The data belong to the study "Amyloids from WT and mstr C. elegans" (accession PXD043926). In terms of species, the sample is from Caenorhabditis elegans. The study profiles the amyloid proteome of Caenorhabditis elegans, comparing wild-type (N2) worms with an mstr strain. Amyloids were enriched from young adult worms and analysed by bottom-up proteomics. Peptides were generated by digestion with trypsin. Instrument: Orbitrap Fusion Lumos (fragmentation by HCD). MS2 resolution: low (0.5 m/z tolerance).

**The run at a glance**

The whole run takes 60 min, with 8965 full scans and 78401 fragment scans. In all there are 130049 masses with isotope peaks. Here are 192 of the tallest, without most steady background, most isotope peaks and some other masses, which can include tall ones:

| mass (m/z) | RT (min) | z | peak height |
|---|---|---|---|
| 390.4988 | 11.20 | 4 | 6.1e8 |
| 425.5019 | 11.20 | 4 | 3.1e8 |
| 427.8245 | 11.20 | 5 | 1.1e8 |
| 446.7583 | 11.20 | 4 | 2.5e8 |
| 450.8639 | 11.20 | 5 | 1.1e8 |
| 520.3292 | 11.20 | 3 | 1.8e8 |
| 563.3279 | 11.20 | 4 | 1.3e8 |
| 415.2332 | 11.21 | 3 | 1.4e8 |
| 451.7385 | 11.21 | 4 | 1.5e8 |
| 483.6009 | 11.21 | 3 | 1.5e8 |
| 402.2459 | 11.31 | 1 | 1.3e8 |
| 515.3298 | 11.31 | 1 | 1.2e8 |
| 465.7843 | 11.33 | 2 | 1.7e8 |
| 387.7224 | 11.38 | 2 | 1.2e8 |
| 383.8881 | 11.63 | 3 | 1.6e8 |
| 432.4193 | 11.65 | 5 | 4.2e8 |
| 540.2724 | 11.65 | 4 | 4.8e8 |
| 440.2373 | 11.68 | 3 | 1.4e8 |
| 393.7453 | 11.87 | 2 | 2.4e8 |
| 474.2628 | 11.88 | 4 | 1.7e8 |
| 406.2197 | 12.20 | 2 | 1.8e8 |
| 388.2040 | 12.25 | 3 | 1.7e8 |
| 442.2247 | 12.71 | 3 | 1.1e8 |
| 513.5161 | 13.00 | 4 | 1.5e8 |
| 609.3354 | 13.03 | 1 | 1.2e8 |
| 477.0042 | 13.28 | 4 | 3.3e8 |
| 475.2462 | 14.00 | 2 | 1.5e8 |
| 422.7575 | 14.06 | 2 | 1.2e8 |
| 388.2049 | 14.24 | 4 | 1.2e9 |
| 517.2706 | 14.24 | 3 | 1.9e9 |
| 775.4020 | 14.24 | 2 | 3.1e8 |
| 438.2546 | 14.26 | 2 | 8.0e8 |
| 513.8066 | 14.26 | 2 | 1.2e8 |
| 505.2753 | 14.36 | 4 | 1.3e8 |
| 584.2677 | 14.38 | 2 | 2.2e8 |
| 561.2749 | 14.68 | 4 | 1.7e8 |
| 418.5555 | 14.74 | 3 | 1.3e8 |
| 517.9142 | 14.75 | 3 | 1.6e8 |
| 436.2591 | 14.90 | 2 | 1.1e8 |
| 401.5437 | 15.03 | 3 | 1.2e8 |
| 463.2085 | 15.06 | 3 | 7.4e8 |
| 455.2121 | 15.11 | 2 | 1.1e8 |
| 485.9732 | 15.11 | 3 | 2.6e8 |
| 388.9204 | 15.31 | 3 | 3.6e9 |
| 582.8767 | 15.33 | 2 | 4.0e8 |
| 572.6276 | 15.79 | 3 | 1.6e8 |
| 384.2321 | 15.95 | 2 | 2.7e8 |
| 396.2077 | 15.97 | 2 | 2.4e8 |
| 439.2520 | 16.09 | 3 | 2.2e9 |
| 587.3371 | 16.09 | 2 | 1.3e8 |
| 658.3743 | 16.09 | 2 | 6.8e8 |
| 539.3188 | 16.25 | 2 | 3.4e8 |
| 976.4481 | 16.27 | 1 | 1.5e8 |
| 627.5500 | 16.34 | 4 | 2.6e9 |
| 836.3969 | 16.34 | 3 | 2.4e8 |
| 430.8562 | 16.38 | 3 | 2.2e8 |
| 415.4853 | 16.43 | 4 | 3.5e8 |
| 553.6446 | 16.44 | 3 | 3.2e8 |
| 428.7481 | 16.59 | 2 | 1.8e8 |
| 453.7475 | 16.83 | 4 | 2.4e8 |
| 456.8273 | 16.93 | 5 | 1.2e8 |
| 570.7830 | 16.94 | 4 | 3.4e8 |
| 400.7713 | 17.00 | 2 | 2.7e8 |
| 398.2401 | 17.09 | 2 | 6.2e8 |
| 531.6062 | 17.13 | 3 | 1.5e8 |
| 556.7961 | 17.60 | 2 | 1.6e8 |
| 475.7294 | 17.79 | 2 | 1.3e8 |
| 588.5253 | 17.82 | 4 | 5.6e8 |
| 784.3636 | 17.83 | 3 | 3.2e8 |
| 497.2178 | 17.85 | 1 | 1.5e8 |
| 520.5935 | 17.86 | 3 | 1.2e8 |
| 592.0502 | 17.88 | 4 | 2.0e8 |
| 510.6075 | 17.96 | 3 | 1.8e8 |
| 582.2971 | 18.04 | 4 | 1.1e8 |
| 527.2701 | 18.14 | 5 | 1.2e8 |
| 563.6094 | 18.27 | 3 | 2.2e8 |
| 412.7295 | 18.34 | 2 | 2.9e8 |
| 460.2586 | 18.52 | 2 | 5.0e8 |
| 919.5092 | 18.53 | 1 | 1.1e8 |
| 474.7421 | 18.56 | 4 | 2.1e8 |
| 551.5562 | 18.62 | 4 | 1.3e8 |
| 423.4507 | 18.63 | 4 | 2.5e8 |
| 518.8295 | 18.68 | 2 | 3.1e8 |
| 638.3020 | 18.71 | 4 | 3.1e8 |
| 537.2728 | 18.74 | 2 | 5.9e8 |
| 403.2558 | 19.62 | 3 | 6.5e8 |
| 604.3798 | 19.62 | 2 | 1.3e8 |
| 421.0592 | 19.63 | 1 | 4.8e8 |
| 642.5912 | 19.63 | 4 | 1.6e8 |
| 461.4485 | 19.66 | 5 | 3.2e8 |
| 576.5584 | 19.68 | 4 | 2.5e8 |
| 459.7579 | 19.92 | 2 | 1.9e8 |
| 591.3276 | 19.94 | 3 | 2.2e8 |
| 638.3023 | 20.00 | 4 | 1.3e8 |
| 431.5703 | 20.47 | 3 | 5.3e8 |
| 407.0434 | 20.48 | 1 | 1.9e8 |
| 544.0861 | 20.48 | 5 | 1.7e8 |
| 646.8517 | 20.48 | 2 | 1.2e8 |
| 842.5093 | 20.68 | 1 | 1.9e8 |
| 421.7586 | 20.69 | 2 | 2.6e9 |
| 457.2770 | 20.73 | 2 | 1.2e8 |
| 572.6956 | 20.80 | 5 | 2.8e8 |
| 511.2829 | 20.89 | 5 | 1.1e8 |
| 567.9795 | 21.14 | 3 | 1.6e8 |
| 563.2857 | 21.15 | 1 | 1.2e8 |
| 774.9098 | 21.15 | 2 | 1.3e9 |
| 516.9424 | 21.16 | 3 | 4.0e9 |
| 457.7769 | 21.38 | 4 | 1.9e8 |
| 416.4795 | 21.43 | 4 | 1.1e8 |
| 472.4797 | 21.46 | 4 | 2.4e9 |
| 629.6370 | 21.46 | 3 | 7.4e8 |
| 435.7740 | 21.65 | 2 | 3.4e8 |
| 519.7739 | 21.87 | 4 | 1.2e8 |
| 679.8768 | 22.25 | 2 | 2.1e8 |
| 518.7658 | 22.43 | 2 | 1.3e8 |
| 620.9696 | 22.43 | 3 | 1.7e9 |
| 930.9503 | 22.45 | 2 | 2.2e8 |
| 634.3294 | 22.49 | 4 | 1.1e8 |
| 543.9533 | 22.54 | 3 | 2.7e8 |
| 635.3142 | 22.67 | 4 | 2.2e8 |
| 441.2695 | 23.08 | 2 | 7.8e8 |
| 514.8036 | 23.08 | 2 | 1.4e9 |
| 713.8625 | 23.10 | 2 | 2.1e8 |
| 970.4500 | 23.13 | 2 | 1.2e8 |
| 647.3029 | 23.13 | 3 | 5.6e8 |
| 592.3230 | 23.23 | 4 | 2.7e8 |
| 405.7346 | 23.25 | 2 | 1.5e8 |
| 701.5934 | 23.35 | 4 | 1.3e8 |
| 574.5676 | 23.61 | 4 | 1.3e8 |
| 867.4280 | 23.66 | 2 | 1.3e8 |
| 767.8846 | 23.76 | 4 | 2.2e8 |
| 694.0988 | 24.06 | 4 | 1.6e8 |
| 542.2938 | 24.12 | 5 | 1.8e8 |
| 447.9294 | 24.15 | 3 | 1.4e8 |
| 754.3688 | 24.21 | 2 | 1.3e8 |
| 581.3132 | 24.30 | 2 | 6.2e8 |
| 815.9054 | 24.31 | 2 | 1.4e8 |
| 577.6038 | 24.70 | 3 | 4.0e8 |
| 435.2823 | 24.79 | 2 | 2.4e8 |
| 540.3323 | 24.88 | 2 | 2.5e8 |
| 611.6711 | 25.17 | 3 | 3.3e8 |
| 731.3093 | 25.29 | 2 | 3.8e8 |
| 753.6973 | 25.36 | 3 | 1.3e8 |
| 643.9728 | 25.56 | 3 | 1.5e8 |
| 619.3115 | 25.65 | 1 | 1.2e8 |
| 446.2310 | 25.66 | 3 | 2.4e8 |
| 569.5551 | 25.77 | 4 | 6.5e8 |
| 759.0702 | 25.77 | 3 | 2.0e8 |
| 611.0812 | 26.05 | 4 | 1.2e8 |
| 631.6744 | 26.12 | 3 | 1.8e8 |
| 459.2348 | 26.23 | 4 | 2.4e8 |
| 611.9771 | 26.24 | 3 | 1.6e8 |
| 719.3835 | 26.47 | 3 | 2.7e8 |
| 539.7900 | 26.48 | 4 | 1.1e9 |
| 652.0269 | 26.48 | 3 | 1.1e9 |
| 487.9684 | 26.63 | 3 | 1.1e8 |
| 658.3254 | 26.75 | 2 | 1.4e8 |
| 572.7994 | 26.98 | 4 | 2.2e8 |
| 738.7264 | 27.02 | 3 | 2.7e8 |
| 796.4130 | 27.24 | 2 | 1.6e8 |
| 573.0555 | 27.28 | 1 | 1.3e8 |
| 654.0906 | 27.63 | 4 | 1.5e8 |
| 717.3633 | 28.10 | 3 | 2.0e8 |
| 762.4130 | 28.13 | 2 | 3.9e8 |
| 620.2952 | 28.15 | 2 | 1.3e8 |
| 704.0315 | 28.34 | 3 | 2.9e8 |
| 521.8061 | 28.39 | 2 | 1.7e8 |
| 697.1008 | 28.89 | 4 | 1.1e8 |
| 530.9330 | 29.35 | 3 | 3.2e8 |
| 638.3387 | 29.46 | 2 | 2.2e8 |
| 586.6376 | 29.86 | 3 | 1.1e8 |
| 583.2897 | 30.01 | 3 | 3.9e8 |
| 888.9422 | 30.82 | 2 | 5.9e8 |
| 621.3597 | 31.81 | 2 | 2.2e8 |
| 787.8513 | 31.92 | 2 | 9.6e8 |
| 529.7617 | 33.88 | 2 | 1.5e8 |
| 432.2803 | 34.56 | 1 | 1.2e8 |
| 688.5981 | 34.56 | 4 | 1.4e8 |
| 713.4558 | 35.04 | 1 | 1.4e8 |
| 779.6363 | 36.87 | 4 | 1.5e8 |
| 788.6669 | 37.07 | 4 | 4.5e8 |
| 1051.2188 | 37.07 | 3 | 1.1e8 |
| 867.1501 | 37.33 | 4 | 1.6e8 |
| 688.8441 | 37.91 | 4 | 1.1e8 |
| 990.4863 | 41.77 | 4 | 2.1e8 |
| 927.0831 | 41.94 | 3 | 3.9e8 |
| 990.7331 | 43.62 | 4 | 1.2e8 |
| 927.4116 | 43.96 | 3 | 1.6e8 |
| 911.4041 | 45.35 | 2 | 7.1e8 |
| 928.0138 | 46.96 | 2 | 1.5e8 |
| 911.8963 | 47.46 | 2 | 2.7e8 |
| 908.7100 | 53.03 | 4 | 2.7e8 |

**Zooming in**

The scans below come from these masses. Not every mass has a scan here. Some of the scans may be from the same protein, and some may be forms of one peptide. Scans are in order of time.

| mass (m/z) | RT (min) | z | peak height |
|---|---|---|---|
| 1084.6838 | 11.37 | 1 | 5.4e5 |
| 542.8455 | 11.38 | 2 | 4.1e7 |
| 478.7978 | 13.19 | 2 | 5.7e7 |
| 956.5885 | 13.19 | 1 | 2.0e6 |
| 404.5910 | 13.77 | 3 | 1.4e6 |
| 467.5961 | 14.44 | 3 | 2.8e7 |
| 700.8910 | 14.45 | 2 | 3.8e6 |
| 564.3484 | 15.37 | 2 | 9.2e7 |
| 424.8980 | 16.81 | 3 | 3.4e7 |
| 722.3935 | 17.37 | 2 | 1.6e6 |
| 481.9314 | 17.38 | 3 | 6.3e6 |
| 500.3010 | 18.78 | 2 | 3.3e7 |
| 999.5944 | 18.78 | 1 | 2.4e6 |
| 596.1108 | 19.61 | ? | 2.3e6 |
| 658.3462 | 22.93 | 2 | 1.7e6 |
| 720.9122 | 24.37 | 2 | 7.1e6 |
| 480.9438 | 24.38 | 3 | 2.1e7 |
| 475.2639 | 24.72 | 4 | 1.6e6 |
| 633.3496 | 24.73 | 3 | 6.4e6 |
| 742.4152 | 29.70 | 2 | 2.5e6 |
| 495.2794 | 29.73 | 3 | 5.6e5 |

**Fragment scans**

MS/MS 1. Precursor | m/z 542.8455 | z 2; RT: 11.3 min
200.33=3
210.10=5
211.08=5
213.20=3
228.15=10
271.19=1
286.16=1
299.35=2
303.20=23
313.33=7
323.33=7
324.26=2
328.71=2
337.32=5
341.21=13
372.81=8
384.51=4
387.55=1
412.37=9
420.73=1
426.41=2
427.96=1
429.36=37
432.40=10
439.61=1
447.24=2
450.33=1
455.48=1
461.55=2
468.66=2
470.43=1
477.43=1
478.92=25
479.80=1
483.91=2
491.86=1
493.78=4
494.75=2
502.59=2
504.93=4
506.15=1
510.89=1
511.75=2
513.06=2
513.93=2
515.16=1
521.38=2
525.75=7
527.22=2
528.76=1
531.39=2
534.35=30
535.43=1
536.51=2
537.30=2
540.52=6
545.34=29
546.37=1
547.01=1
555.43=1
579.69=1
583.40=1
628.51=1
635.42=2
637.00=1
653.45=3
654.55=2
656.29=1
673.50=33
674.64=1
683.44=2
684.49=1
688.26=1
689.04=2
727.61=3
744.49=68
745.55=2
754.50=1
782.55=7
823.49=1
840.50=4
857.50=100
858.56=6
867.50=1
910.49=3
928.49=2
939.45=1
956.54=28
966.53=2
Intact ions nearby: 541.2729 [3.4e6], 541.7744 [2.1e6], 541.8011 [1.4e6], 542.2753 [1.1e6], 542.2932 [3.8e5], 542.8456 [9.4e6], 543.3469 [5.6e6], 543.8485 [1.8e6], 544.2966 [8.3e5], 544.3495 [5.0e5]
Peak identities: 200.33 is a2, 210.10 is b2-H2O, 228.15 is b2, 303.20 is y2, 313.33 is a3, 323.33 is b3-H2O, 337.32 is y5++, 341.21 is b3, 372.81 is y6++, 412.37 is b4, 429.36 is y7++, 432.40 is y3, 478.92 is y8++, 540.52 is b5, 545.34 is y4, 546.37 is y4 isotope, 635.42 is b6-H2O, 653.45 is b6, 673.50 is y5, 674.64 is y5 isotope, 744.49 is y6, 745.55 is y6 isotope, 782.55 is b7, 840.50 is y7-NH3, 857.50 is y7, 858.56 is y7 isotope, 910.49 is b8, 956.54 is y8
Top candidate: KVIAKLEQR
Confidence: 0.99
Protein: Myosin-4 (unc-54, P02566)

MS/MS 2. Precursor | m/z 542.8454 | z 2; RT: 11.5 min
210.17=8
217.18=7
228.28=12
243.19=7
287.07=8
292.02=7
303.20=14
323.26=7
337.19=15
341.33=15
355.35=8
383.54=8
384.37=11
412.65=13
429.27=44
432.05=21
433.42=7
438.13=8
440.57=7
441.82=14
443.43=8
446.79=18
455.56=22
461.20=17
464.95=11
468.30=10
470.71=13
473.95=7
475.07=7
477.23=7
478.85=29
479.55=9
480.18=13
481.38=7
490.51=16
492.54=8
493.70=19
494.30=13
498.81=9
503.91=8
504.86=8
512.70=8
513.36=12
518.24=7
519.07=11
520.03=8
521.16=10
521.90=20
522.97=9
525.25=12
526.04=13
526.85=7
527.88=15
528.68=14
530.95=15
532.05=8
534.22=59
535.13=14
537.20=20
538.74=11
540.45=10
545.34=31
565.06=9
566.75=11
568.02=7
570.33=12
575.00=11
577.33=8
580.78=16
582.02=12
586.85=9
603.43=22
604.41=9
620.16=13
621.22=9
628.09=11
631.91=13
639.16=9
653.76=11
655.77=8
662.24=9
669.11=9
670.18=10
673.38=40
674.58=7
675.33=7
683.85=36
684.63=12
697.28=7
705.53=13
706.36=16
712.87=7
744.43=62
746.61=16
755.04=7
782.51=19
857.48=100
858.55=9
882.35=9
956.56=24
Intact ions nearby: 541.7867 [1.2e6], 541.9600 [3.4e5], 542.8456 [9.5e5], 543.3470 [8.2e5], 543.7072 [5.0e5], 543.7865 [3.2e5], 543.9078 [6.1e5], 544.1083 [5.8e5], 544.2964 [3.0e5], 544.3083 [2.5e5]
Same precursor as scan 1 and at about the same time. Shared peaks include that scan's y2, y4, y5, y5++, y6, y7, y7++ and y8.
Peak identities: 210.17 is b2-H2O, 228.28 is b2, 303.20 is y2, 323.26 is b3-H2O, 337.19 is y5++, 341.33 is b3, 429.27 is y7++, 534.22 is precursor-H2O++, 540.45 is b5, 545.34 is y4, 673.38 is y5, 674.58 is y5 isotope, 744.43 is y6, 782.51 is b7, 857.48 is y7, 858.55 is y7 isotope, 956.56 is y8
Top candidate: KVIAKLEQR
Confidence: 0.99
Protein: Myosin-4 (unc-54, P02566)

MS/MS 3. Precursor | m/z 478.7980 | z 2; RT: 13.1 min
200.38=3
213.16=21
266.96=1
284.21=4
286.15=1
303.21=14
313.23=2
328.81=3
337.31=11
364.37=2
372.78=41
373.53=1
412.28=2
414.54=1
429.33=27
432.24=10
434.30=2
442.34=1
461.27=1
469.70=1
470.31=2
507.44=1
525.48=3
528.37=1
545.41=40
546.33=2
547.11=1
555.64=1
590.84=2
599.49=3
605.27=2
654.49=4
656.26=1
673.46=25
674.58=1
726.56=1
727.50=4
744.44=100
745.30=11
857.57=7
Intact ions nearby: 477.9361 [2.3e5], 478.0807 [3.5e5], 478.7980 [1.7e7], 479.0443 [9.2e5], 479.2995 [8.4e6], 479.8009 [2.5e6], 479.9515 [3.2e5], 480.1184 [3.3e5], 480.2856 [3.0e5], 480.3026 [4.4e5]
Against scan 2, the neutral mass is about 128.09 Da lighter. Shared peaks include that scan's y2, y4, y5, y5++, y6, y7 and y7++. Moved by the same mass: scan 2's b3 to 213.16 (b2 here), b7 to 654.49 (b6 here).
Peak identities: 213.16 is b2, 284.21 is b3, 303.21 is y2, 337.31 is y5++, 372.78 is y6++, 429.33 is y7++, 432.24 is y3, 525.48 is b5, 545.41 is y4, 546.33 is y4 isotope, 654.49 is b6, 673.46 is y5, 674.58 is y5 isotope, 727.50 is y6-NH3, 744.44 is y6, 745.30 is y6 isotope, 857.57 is y7
Top candidate: VIAKLEQR
Confidence: 0.99
Protein: Myosin-4 (unc-54, P02566)

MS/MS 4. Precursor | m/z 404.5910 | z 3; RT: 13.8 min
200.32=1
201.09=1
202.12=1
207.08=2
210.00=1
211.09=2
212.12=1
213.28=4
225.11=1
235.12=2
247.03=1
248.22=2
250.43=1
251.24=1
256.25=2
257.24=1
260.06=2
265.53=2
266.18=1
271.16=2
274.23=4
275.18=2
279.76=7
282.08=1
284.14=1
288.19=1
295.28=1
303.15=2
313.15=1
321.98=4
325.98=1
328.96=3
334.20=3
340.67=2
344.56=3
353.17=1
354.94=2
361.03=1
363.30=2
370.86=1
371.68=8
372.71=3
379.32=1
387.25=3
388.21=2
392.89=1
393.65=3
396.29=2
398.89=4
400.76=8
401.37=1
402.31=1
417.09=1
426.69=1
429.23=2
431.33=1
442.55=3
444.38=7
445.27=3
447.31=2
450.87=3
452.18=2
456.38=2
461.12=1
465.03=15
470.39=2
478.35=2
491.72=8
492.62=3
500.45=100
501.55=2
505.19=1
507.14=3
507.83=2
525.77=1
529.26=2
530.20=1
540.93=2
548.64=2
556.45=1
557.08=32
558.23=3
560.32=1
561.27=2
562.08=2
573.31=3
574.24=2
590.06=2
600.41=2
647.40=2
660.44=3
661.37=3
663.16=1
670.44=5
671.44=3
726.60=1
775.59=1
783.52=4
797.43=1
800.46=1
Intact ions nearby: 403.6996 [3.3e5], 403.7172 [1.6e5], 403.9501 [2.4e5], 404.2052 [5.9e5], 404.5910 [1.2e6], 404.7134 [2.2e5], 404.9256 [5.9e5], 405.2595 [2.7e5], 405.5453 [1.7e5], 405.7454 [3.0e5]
Against scan 3, this peptide measures about 255.17 Da heavier. The peaks in common include scan 3's b2. Shifted by that mass, divided by the ion's charge: scan 3's y5++ to 465.03 (y7++ here), y6++ to 500.45 (y8++ here), y7++ to 557.08 (y9++ here).
Peak identities: 213.28 is b2, 274.23 is y2, 371.68 is y9+++, 400.76 is y6++, 465.03 is y7++, 500.45 is y8++, 557.08 is y9++
Top candidate: VIAKLEQRVR
Confidence: 0.99
Protein: Myosin-4 (unc-54, P02566)

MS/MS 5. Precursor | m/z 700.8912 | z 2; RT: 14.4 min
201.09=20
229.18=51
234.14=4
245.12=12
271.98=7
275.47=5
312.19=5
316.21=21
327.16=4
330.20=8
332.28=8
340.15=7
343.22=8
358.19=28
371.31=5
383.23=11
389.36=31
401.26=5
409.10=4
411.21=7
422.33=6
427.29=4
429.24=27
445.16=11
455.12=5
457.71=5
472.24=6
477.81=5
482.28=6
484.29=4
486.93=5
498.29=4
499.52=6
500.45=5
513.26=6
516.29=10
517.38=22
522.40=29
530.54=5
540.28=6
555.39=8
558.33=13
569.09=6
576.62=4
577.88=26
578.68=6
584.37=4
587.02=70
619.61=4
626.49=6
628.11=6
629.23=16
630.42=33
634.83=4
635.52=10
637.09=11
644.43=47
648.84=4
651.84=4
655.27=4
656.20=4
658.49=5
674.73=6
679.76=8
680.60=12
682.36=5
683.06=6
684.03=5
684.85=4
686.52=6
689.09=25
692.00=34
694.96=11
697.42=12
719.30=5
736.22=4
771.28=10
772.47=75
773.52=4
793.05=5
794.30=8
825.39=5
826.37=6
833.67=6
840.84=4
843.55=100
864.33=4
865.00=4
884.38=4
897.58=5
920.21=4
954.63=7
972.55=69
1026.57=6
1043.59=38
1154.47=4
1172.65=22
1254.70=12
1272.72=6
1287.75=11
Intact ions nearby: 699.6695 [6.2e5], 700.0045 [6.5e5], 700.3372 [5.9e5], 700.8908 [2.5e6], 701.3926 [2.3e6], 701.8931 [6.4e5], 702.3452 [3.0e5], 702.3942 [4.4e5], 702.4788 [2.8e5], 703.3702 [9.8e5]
Peak identities: 201.09 is a2, 229.18 is b2, 330.20 is a3, 332.28 is y3, 340.15 is b3-H2O, 358.19 is b3, 371.31 is y4-H2O, 389.36 is y4, 401.26 is a4, 411.21 is b4-H2O, 422.33 is y9++, 429.24 is b4, 517.38 is y5, 522.40 is y11++, 540.28 is b5-H2O, 558.33 is b5, 577.88 is y12-H2O++, 587.02 is y12++, 629.23 is b6, 630.42 is y6, 635.52 is y13-H2O++, 644.43 is y13++, 682.36 is b7-H2O, 692.00 is precursor-H2O++, 771.28 is b8, 772.47 is y8, 773.52 is y8 isotope, 843.55 is y9, 884.38 is b9, 954.63 is y10-H2O, 972.55 is y10, 1026.57 is y11-NH3, 1043.59 is y11, 1172.65 is y12, 1254.70 is b13, 1287.75 is y13
Top candidate: LDEAEAAALKGGKK
Confidence: 0.99
Protein: Myosin-4 (unc-54, P02566)

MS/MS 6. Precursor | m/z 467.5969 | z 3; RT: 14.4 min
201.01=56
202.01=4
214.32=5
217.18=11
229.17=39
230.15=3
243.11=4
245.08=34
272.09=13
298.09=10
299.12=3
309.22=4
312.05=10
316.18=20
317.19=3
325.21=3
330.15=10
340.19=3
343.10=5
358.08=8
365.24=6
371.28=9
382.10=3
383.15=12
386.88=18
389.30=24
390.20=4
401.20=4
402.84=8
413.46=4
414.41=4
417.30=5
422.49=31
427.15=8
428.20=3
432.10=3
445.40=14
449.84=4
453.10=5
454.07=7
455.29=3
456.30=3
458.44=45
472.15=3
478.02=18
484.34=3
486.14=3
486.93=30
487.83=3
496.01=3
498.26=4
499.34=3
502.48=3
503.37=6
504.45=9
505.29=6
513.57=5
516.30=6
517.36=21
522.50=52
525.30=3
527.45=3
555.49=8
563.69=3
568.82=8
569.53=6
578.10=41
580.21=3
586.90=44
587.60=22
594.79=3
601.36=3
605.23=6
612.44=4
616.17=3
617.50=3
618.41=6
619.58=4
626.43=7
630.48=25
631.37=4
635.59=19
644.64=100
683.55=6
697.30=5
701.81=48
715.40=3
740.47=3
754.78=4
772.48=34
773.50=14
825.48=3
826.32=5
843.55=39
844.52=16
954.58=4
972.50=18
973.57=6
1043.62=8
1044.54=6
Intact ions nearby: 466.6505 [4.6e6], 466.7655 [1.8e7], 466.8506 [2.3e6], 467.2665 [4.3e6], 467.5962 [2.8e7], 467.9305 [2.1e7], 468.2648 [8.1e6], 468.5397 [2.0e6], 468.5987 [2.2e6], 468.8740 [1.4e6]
Same neutral mass as scan 5, in a different charge state and at about the same time. Recurring here: scan 5's y8, y9, y9++, y10, y11, y11++, y12++ and y13++.
Peak identities: 201.01 is a2, 229.17 is b2, 330.15 is a3, 340.19 is b3-H2O, 358.08 is b3, 371.28 is y4-H2O, 386.88 is y8++, 389.30 is y4, 390.20 is y4 isotope, 422.49 is y9++, 478.02 is y10-H2O++, 486.93 is y10++, 517.36 is y5, 522.50 is y11++, 586.90 is y12++, 612.44 is y6-H2O, 630.48 is y6, 631.37 is y6 isotope, 635.59 is y13-H2O++, 644.64 is y13++, 772.48 is y8, 773.50 is y8 isotope, 843.55 is y9, 844.52 is y9 isotope, 972.50 is y10, 973.57 is y10 isotope, 1043.62 is y11
Top candidate: LDEAEAAALKGGKK
Confidence: 0.99
Protein: Myosin-4 (unc-54, P02566)

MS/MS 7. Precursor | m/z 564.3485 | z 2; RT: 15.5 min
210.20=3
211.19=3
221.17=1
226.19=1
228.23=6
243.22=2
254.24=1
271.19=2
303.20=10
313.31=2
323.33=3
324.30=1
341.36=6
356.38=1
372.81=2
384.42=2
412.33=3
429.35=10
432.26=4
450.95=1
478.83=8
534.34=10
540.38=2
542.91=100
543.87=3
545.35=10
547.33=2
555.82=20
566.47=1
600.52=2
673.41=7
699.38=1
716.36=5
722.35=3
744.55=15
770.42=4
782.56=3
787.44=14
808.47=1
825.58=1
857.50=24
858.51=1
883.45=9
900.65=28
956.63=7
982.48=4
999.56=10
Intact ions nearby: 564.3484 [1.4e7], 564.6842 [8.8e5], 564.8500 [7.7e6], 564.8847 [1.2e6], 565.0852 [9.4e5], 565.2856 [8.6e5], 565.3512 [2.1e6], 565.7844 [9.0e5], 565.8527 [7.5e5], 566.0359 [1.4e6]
Peak identities: none made
Top candidate: not identified

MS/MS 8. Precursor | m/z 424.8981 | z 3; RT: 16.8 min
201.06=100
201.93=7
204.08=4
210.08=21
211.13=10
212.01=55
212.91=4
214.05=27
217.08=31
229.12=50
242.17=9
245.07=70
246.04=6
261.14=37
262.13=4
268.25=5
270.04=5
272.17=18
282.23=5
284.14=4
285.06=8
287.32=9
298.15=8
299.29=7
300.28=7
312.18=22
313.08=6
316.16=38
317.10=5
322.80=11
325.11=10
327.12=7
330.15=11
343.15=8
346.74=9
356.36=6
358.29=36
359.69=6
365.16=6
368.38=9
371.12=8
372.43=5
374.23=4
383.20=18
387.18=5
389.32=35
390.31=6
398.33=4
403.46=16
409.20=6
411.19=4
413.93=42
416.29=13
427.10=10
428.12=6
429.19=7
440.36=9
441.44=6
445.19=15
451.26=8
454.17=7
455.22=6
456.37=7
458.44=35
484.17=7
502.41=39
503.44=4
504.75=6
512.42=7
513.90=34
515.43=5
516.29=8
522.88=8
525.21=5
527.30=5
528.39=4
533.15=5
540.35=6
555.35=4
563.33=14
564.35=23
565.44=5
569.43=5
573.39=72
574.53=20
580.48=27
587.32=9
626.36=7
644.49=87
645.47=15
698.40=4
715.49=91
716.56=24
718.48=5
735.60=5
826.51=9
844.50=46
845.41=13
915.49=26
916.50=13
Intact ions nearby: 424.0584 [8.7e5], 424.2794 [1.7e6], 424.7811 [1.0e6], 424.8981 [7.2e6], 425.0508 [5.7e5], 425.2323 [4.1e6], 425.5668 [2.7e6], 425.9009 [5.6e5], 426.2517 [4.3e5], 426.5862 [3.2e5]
Compared with scan 5, the neutral mass is about 128.10 Da lighter. The peaks in common include scan 5's b2 and b4. Moved by the same mass: that scan's y3 to 204.08 (y2 here), y4 to 261.14 (y3 here), y5 to 389.32 (y4 here), y6 to 502.41 (y5 here), y8 to 644.49 (y7 here).
Peak identities: 201.06 is a2, 204.08 is y2, 229.12 is b2, 261.14 is y3, 287.32 is y6++, 322.80 is y7++, 330.15 is a3, 358.29 is y8++, 389.32 is y4, 390.31 is y4 isotope, 411.19 is b4-H2O, 429.19 is b4, 458.44 is y10++, 502.41 is y5, 503.44 is y5 isotope, 522.88 is y11++, 573.39 is y6, 574.53 is y6 isotope, 580.48 is y12++, 644.49 is y7, 645.47 is y7 isotope, 715.49 is y8, 716.56 is y8 isotope, 826.51 is y9-H2O, 844.50 is y9, 845.41 is y9 isotope, 915.49 is y10, 916.50 is y10 isotope
Top candidate: LDEAEAAALKGGK
Confidence: 0.99
Protein: Myosin-4 (unc-54, P02566)

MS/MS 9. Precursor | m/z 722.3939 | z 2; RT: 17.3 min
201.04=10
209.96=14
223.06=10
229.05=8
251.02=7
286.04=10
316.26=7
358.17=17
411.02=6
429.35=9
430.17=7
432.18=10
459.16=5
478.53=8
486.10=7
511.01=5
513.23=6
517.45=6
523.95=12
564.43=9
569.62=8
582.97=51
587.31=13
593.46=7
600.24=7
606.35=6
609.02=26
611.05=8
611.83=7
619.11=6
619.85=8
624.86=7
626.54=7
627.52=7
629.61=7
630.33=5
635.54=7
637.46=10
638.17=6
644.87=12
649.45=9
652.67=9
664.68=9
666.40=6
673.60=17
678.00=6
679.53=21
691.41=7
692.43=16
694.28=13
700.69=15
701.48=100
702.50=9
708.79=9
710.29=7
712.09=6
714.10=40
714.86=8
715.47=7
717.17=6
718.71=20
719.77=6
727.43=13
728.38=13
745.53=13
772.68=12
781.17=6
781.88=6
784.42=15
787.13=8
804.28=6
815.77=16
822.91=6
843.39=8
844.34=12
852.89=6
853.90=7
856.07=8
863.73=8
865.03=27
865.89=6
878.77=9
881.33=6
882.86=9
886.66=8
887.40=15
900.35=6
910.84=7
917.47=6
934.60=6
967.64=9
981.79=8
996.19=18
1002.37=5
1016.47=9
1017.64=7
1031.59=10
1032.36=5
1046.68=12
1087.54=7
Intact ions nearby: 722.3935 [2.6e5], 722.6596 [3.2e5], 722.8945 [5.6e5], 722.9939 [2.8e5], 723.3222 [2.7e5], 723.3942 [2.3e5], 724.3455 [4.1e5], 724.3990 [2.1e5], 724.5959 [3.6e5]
Peak identities: 358.17 is b3, 429.35 is b4, 432.18 is y4, 629.61 is b6, 673.60 is y6, 815.77 is y8, 886.66 is y9
Top candidate: LDEAEAAALKGGK(+43.01)K
Confidence: 0.25
Other candidates: LDEAEAAALK(+43.01)GGKK [0.10]; something unlisted [0.65]
Protein: Myosin-4 (unc-54, P02566), if the peptide is right

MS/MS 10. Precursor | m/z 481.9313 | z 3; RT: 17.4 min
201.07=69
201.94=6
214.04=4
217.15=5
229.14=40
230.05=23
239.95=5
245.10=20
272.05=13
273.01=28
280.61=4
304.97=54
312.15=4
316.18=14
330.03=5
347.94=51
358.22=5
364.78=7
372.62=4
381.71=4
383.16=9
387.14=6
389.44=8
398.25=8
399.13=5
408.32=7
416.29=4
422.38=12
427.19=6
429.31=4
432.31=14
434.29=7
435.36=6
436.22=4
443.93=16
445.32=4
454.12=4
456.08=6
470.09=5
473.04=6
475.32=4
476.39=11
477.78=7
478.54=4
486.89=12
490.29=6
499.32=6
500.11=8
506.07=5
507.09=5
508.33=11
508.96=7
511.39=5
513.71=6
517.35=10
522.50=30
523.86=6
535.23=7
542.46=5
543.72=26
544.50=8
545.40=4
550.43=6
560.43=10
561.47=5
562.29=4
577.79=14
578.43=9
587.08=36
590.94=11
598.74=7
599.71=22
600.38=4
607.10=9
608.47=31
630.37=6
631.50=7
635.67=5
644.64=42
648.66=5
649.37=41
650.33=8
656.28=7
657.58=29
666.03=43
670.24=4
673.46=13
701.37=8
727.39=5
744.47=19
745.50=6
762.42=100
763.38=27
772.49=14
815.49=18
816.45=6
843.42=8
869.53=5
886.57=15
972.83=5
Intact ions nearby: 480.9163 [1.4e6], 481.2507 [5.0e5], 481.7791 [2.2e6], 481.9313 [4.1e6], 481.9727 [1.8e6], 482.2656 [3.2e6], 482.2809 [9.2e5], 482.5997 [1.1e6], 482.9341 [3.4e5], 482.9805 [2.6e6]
Against scan 6, this peptide measures about 43.00 Da heavier. The peaks in common include scan 6's b2. Moved by the same mass, divided by the ion's charge: scan 6's y4 to 432.31, y5 to 560.43, y6 to 673.46, y8 to 815.49, y8++ to 408.32.
Peak identities: 201.07 is a2, 229.14 is b2, 408.32 is y8++, 429.31 is b4, 432.31 is y4, 443.93 is y9++, 508.33 is y10++, 543.72 is y11++, 560.43 is y5, 561.47 is y5 isotope, 608.47 is y12++, 649.37 is b13++, 666.03 is y13++, 673.46 is y6, 744.47 is y7, 745.50 is y7 isotope, 815.49 is y8, 816.45 is y8 isotope, 886.57 is y9
Top candidate: LDEAEAAALKGGK(+43.01)K
Confidence: 0.80
Other candidates: LDEAEAAALK(+43.01)GGKK [0.05]; something unlisted [0.15]
Protein: Myosin-4 (unc-54, P02566)

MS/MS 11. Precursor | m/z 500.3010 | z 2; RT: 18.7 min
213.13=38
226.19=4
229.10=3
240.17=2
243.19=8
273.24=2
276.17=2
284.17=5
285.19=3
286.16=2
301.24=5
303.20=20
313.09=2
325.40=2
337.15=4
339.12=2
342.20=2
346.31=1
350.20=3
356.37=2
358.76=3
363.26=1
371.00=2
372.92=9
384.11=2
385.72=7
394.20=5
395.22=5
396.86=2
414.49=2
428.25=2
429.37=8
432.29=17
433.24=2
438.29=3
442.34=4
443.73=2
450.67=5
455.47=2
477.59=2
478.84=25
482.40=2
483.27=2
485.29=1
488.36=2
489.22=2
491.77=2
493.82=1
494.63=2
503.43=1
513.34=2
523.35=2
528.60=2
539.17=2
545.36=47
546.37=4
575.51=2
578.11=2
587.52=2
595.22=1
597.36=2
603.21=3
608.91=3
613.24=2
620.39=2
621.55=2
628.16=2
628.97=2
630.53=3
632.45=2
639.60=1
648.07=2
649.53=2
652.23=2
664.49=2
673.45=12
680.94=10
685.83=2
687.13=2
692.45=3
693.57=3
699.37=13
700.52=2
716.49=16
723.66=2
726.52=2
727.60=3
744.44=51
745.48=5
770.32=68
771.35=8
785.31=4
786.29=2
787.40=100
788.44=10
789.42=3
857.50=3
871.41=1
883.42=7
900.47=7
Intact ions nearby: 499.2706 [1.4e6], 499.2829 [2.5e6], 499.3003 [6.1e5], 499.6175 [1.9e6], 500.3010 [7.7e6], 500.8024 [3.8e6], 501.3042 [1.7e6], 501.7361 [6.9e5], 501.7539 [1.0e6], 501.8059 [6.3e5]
Compared with scan 3, the neutral mass is about 43.01 Da heavier. Shared peaks include that scan's b2, b3, y2, y3 and y4. Shifted by that mass, divided by the ion's charge: scan 3's y5 to 716.49, y6 to 787.40, y6++ to 394.20, y7 to 900.47.
Peak identities: 213.13 is b2, 284.17 is b3, 303.20 is y2, 394.20 is y6++, 432.29 is y3, 433.24 is y3 isotope, 438.29 is b4-NH3, 545.36 is y4, 546.37 is y4 isotope, 699.37 is y5-NH3, 700.52 is y5-NH3 isotope, 716.49 is y5, 787.40 is y6, 788.44 is y6 isotope, 900.47 is y7
Top candidate: VIAK(+43.01)LEQR
Confidence: 0.90
Protein: Myosin-4 (unc-54, P02566)

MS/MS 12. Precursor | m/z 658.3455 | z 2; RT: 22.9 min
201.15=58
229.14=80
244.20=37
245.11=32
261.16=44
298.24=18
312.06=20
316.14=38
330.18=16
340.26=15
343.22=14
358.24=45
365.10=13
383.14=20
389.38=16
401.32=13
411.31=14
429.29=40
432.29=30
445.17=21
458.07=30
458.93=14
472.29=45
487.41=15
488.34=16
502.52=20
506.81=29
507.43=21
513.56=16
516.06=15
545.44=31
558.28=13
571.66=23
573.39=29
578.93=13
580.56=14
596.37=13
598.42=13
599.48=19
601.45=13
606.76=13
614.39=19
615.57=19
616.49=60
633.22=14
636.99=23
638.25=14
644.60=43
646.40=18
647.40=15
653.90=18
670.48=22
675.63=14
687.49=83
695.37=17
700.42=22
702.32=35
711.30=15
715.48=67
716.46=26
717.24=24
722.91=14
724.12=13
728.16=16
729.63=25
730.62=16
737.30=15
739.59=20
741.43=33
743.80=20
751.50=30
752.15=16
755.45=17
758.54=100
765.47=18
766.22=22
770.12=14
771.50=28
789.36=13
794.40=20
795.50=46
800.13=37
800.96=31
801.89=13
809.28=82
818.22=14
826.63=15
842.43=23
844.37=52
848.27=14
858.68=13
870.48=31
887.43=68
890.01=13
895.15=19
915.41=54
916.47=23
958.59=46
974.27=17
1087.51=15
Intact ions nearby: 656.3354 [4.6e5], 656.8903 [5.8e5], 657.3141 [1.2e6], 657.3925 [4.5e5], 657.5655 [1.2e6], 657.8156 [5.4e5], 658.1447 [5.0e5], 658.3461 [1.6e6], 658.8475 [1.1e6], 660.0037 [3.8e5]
Compared with scan 8, this peptide measures about 43.00 Da heavier. The peaks in common include scan 8's b2, b4 and y3. Moved by the same mass: that scan's y4 to 432.29, y5 to 545.44, y6 to 616.49, y7 to 687.49, y8 to 758.54.
Peak identities: 201.15 is a2, 229.14 is b2, 261.16 is y3, 330.18 is a3, 340.26 is b3-H2O, 358.24 is b3, 401.32 is a4, 411.31 is b4-H2O, 429.29 is b4, 432.29 is y4, 545.44 is y5, 558.28 is b5, 616.49 is y6, 670.48 is y7-NH3, 687.49 is y7, 700.42 is b7, 758.54 is y8, 771.50 is b8, 887.43 is y9, 958.59 is y10, 1087.51 is y11
Top candidate: LDEAEAAALK(+43.01)GGK
Confidence: 0.80
Other candidates: something unlisted [0.20]
Protein: Myosin-4 (unc-54, P02566), if the peptide is right

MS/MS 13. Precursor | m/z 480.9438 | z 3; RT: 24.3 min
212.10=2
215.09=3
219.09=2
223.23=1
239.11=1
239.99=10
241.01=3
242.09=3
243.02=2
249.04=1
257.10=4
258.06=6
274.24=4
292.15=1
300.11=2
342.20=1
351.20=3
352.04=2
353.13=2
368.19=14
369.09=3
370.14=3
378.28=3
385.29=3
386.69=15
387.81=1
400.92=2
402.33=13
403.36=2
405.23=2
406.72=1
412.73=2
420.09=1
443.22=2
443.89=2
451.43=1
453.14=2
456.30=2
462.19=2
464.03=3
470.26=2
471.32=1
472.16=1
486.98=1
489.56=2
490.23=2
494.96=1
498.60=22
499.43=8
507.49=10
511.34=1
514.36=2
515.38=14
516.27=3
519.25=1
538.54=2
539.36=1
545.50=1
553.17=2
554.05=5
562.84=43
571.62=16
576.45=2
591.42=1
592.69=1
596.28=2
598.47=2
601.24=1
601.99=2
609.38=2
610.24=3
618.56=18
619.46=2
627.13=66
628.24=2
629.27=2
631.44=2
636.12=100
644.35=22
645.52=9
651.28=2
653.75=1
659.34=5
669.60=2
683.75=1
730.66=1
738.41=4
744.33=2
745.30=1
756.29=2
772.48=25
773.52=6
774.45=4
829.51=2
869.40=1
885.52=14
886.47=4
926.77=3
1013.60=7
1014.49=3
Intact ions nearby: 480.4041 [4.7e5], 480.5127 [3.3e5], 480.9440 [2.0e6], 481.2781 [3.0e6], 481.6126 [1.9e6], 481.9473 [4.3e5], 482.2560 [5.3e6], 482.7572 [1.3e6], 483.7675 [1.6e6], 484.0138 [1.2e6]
Peak identities: 274.24 is y2, 385.29 is y3-NH3, 386.69 is y6++, 402.33 is y3, 403.36 is y3 isotope, 443.22 is y7++, 507.49 is y8++, 515.38 is y4, 516.27 is y4 isotope, 571.62 is y9++, 627.13 is y10-H2O++, 636.12 is y10++, 644.35 is y5, 645.52 is y5 isotope, 772.48 is y6, 773.52 is y6 isotope, 885.52 is y7, 886.47 is y7 isotope, 1013.60 is y8, 1014.49 is y8 isotope
Top candidate: GLEQQLKEIQVR
Confidence: 0.99
Protein: Myosin-4 (unc-54, P02566)

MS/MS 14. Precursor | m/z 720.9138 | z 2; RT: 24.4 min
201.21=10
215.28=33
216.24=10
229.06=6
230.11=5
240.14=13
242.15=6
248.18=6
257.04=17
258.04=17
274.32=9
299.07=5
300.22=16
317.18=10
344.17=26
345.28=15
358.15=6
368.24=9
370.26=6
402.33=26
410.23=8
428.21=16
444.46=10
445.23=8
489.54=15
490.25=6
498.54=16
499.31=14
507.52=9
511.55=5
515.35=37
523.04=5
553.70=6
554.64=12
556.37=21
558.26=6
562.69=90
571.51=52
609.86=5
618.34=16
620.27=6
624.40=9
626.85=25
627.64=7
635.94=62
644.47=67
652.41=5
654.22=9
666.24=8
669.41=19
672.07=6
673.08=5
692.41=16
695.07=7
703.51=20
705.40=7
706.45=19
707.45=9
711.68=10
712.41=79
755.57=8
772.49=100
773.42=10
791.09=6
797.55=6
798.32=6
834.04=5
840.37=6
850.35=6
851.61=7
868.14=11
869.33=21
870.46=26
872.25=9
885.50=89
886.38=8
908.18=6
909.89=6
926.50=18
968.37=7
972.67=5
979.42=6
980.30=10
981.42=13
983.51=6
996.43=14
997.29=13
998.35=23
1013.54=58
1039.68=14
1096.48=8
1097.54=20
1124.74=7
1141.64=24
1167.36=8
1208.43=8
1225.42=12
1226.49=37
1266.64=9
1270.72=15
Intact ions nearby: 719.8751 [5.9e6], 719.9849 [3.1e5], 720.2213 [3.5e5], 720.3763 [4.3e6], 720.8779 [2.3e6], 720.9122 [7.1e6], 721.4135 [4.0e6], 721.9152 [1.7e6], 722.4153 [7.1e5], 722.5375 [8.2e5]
Same neutral mass as scan 13, at another charge and at about the same time. Shared peaks include scan 13's y4, y5, y6, y7, y8, y8++, y9++ and y10++.
Peak identities: 274.32 is y2, 300.22 is b3, 402.33 is y3, 410.23 is b4-H2O, 428.21 is b4, 507.52 is y8++, 515.35 is y4, 556.37 is b5, 571.51 is y9++, 635.94 is y10++, 644.47 is y5, 652.41 is b6-NH3, 669.41 is b6, 692.41 is y11++, 755.57 is y6-NH3, 772.49 is y6, 773.42 is y6 isotope, 797.55 is b7, 885.50 is y7, 886.38 is y7 isotope, 926.50 is b8, 1013.54 is y8, 1039.68 is b9, 1124.74 is y9-NH3, 1141.64 is y9, 1266.64 is b11, 1270.72 is y10
Top candidate: GLEQQLKEIQVR
Confidence: 0.99
Protein: Myosin-4 (unc-54, P02566)

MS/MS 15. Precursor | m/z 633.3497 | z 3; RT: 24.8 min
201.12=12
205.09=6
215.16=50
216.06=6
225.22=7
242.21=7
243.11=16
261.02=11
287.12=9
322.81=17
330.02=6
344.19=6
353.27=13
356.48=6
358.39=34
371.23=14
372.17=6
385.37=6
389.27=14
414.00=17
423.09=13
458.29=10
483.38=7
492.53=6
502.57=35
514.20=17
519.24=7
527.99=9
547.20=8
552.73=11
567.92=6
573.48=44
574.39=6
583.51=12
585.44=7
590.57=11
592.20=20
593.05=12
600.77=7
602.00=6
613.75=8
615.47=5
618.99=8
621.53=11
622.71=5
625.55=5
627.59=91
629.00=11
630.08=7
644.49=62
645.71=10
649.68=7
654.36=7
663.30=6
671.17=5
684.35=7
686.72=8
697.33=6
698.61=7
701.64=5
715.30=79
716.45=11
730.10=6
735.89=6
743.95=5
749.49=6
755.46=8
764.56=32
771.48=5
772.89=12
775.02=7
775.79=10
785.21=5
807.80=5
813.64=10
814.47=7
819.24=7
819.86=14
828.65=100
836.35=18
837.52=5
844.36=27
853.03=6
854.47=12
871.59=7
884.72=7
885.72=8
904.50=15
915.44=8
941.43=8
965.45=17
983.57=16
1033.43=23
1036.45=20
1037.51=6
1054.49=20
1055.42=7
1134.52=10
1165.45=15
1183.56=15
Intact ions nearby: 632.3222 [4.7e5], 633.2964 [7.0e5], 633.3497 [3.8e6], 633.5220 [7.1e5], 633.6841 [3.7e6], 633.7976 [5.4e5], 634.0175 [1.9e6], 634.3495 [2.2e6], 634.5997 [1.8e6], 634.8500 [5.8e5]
Compared with scan 8, this peptide measures about 625.35 Da heavier. The peaks in common include scan 8's y6, y7, y7++, y8, y8++, y9, y10 and y10++. Moved by the same mass: scan 8's b2 to 854.47 (b7 here), b4 to 1054.49 (b9 here).
Peak identities: 215.16 is a2, 225.22 is b2-H2O, 243.11 is b2, 261.02 is y3, 322.81 is y7++, 353.27 is b3-H2O, 358.39 is y8++, 371.23 is b3, 389.27 is y4, 423.09 is y9++, 458.29 is y10++, 502.57 is y5, 527.99 is b9++, 573.48 is y6, 574.39 is y6 isotope, 583.51 is b10-H2O++, 590.57 is y17+++, 592.20 is b10++, 627.59 is precursor-H2O+++, 644.49 is y7, 663.30 is b12++, 715.30 is y8, 716.45 is y8 isotope, 755.46 is b14++ or y15-H2O++, 764.56 is y15++, 828.65 is y16++, 844.36 is y9, 854.47 is b7, 915.44 is y10, 965.45 is b8-H2O, 983.57 is b8, 1054.49 is b9, 1055.42 is b9 isotope, 1183.56 is b10
Top candidate: EIQVRLDEAEAAALKGGK
Confidence: 0.99
Protein: Myosin-4 (unc-54, P02566)

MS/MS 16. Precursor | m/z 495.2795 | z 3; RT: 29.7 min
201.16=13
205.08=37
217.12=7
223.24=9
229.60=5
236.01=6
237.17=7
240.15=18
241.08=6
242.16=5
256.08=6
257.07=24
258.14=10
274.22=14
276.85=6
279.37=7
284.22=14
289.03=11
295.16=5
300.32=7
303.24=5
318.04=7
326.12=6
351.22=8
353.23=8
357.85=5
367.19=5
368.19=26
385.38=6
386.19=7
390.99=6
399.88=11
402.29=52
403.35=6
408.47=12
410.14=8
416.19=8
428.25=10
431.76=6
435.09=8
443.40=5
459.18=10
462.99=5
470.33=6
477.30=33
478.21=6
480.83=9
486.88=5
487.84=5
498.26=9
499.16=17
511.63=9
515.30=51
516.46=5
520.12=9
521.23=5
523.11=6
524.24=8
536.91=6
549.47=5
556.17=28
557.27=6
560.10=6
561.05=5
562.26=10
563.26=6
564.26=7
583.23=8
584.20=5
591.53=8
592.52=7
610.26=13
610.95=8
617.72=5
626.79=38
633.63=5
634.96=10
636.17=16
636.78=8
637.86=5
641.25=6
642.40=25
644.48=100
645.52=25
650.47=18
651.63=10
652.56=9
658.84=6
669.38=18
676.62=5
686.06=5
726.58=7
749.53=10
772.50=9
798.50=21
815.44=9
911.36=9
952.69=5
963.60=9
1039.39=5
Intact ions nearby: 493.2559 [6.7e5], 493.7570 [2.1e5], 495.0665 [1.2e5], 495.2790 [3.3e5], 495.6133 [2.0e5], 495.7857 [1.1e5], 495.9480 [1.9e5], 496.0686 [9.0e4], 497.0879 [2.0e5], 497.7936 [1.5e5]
Against scan 14, the neutral mass is about 43.00 Da heavier. The peaks in common include that scan's b3, b4, b5, b6, y2, y3, y4 and y5. Moved by the same mass: that scan's y6 to 815.44.
Peak identities: 274.22 is y2, 300.32 is b3, 353.23 is y8+++, 402.29 is y3, 403.35 is y3 isotope, 408.47 is y6++, 428.25 is b4, 515.30 is y4, 516.46 is y4 isotope, 556.17 is b5, 557.27 is b5 isotope, 644.48 is y5, 645.52 is y5 isotope, 669.38 is b6, 798.50 is y6-NH3, 815.44 is y6
Top candidate: GLEQQLK(+43.01)EIQVR
Confidence: 0.90
Protein: Myosin-4 (unc-54, P02566)

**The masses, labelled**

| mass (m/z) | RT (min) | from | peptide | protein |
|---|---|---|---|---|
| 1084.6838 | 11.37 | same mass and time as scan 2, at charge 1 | KVIAKLEQR | unc-54 |
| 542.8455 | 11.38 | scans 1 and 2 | KVIAKLEQR | unc-54 |
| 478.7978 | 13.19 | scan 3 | VIAKLEQR | unc-54 |
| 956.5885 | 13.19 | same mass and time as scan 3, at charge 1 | VIAKLEQR | unc-54 |
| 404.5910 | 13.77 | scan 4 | VIAKLEQRVR | unc-54 |
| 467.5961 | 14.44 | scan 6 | LDEAEAAALKGGKK | unc-54 |
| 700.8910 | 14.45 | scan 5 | LDEAEAAALKGGKK | unc-54 |
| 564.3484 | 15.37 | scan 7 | unknown | - |
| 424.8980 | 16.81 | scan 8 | LDEAEAAALKGGK | unc-54 |
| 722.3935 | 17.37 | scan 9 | LDEAEAAALKGGK(+43.01)K (only a guess) | unc-54, if the peptide is right |
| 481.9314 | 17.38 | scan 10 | LDEAEAAALKGGK(+43.01)K (site uncertain) | unc-54 |
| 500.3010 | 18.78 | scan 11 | VIAK(+43.01)LEQR | unc-54 |
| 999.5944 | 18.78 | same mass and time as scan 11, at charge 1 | VIAK(+43.01)LEQR | unc-54 |
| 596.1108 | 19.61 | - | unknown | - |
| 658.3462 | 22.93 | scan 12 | LDEAEAAALK(+43.01)GGK (uncertain) | unc-54, if the peptide is right |
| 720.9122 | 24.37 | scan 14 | GLEQQLKEIQVR | unc-54 |
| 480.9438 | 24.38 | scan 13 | GLEQQLKEIQVR | unc-54 |
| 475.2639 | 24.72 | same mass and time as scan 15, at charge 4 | EIQVRLDEAEAAALKGGK | unc-54 |
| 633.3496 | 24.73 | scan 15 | EIQVRLDEAEAAALKGGK | unc-54 |
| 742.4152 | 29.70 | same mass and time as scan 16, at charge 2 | GLEQQLK(+43.01)EIQVR | unc-54 |
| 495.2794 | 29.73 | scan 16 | GLEQQLK(+43.01)EIQVR | unc-54 |

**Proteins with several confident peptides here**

- Scans 1, 2, 3, 4, 5, 6, 8, 10, 11, 13, 14, 15 and 16: 7 peptides of Myosin-4 (unc-54, P02566). These scans cover residues 1794-1829 of its 1963 residues. Scans 9 and 12 may belong here too.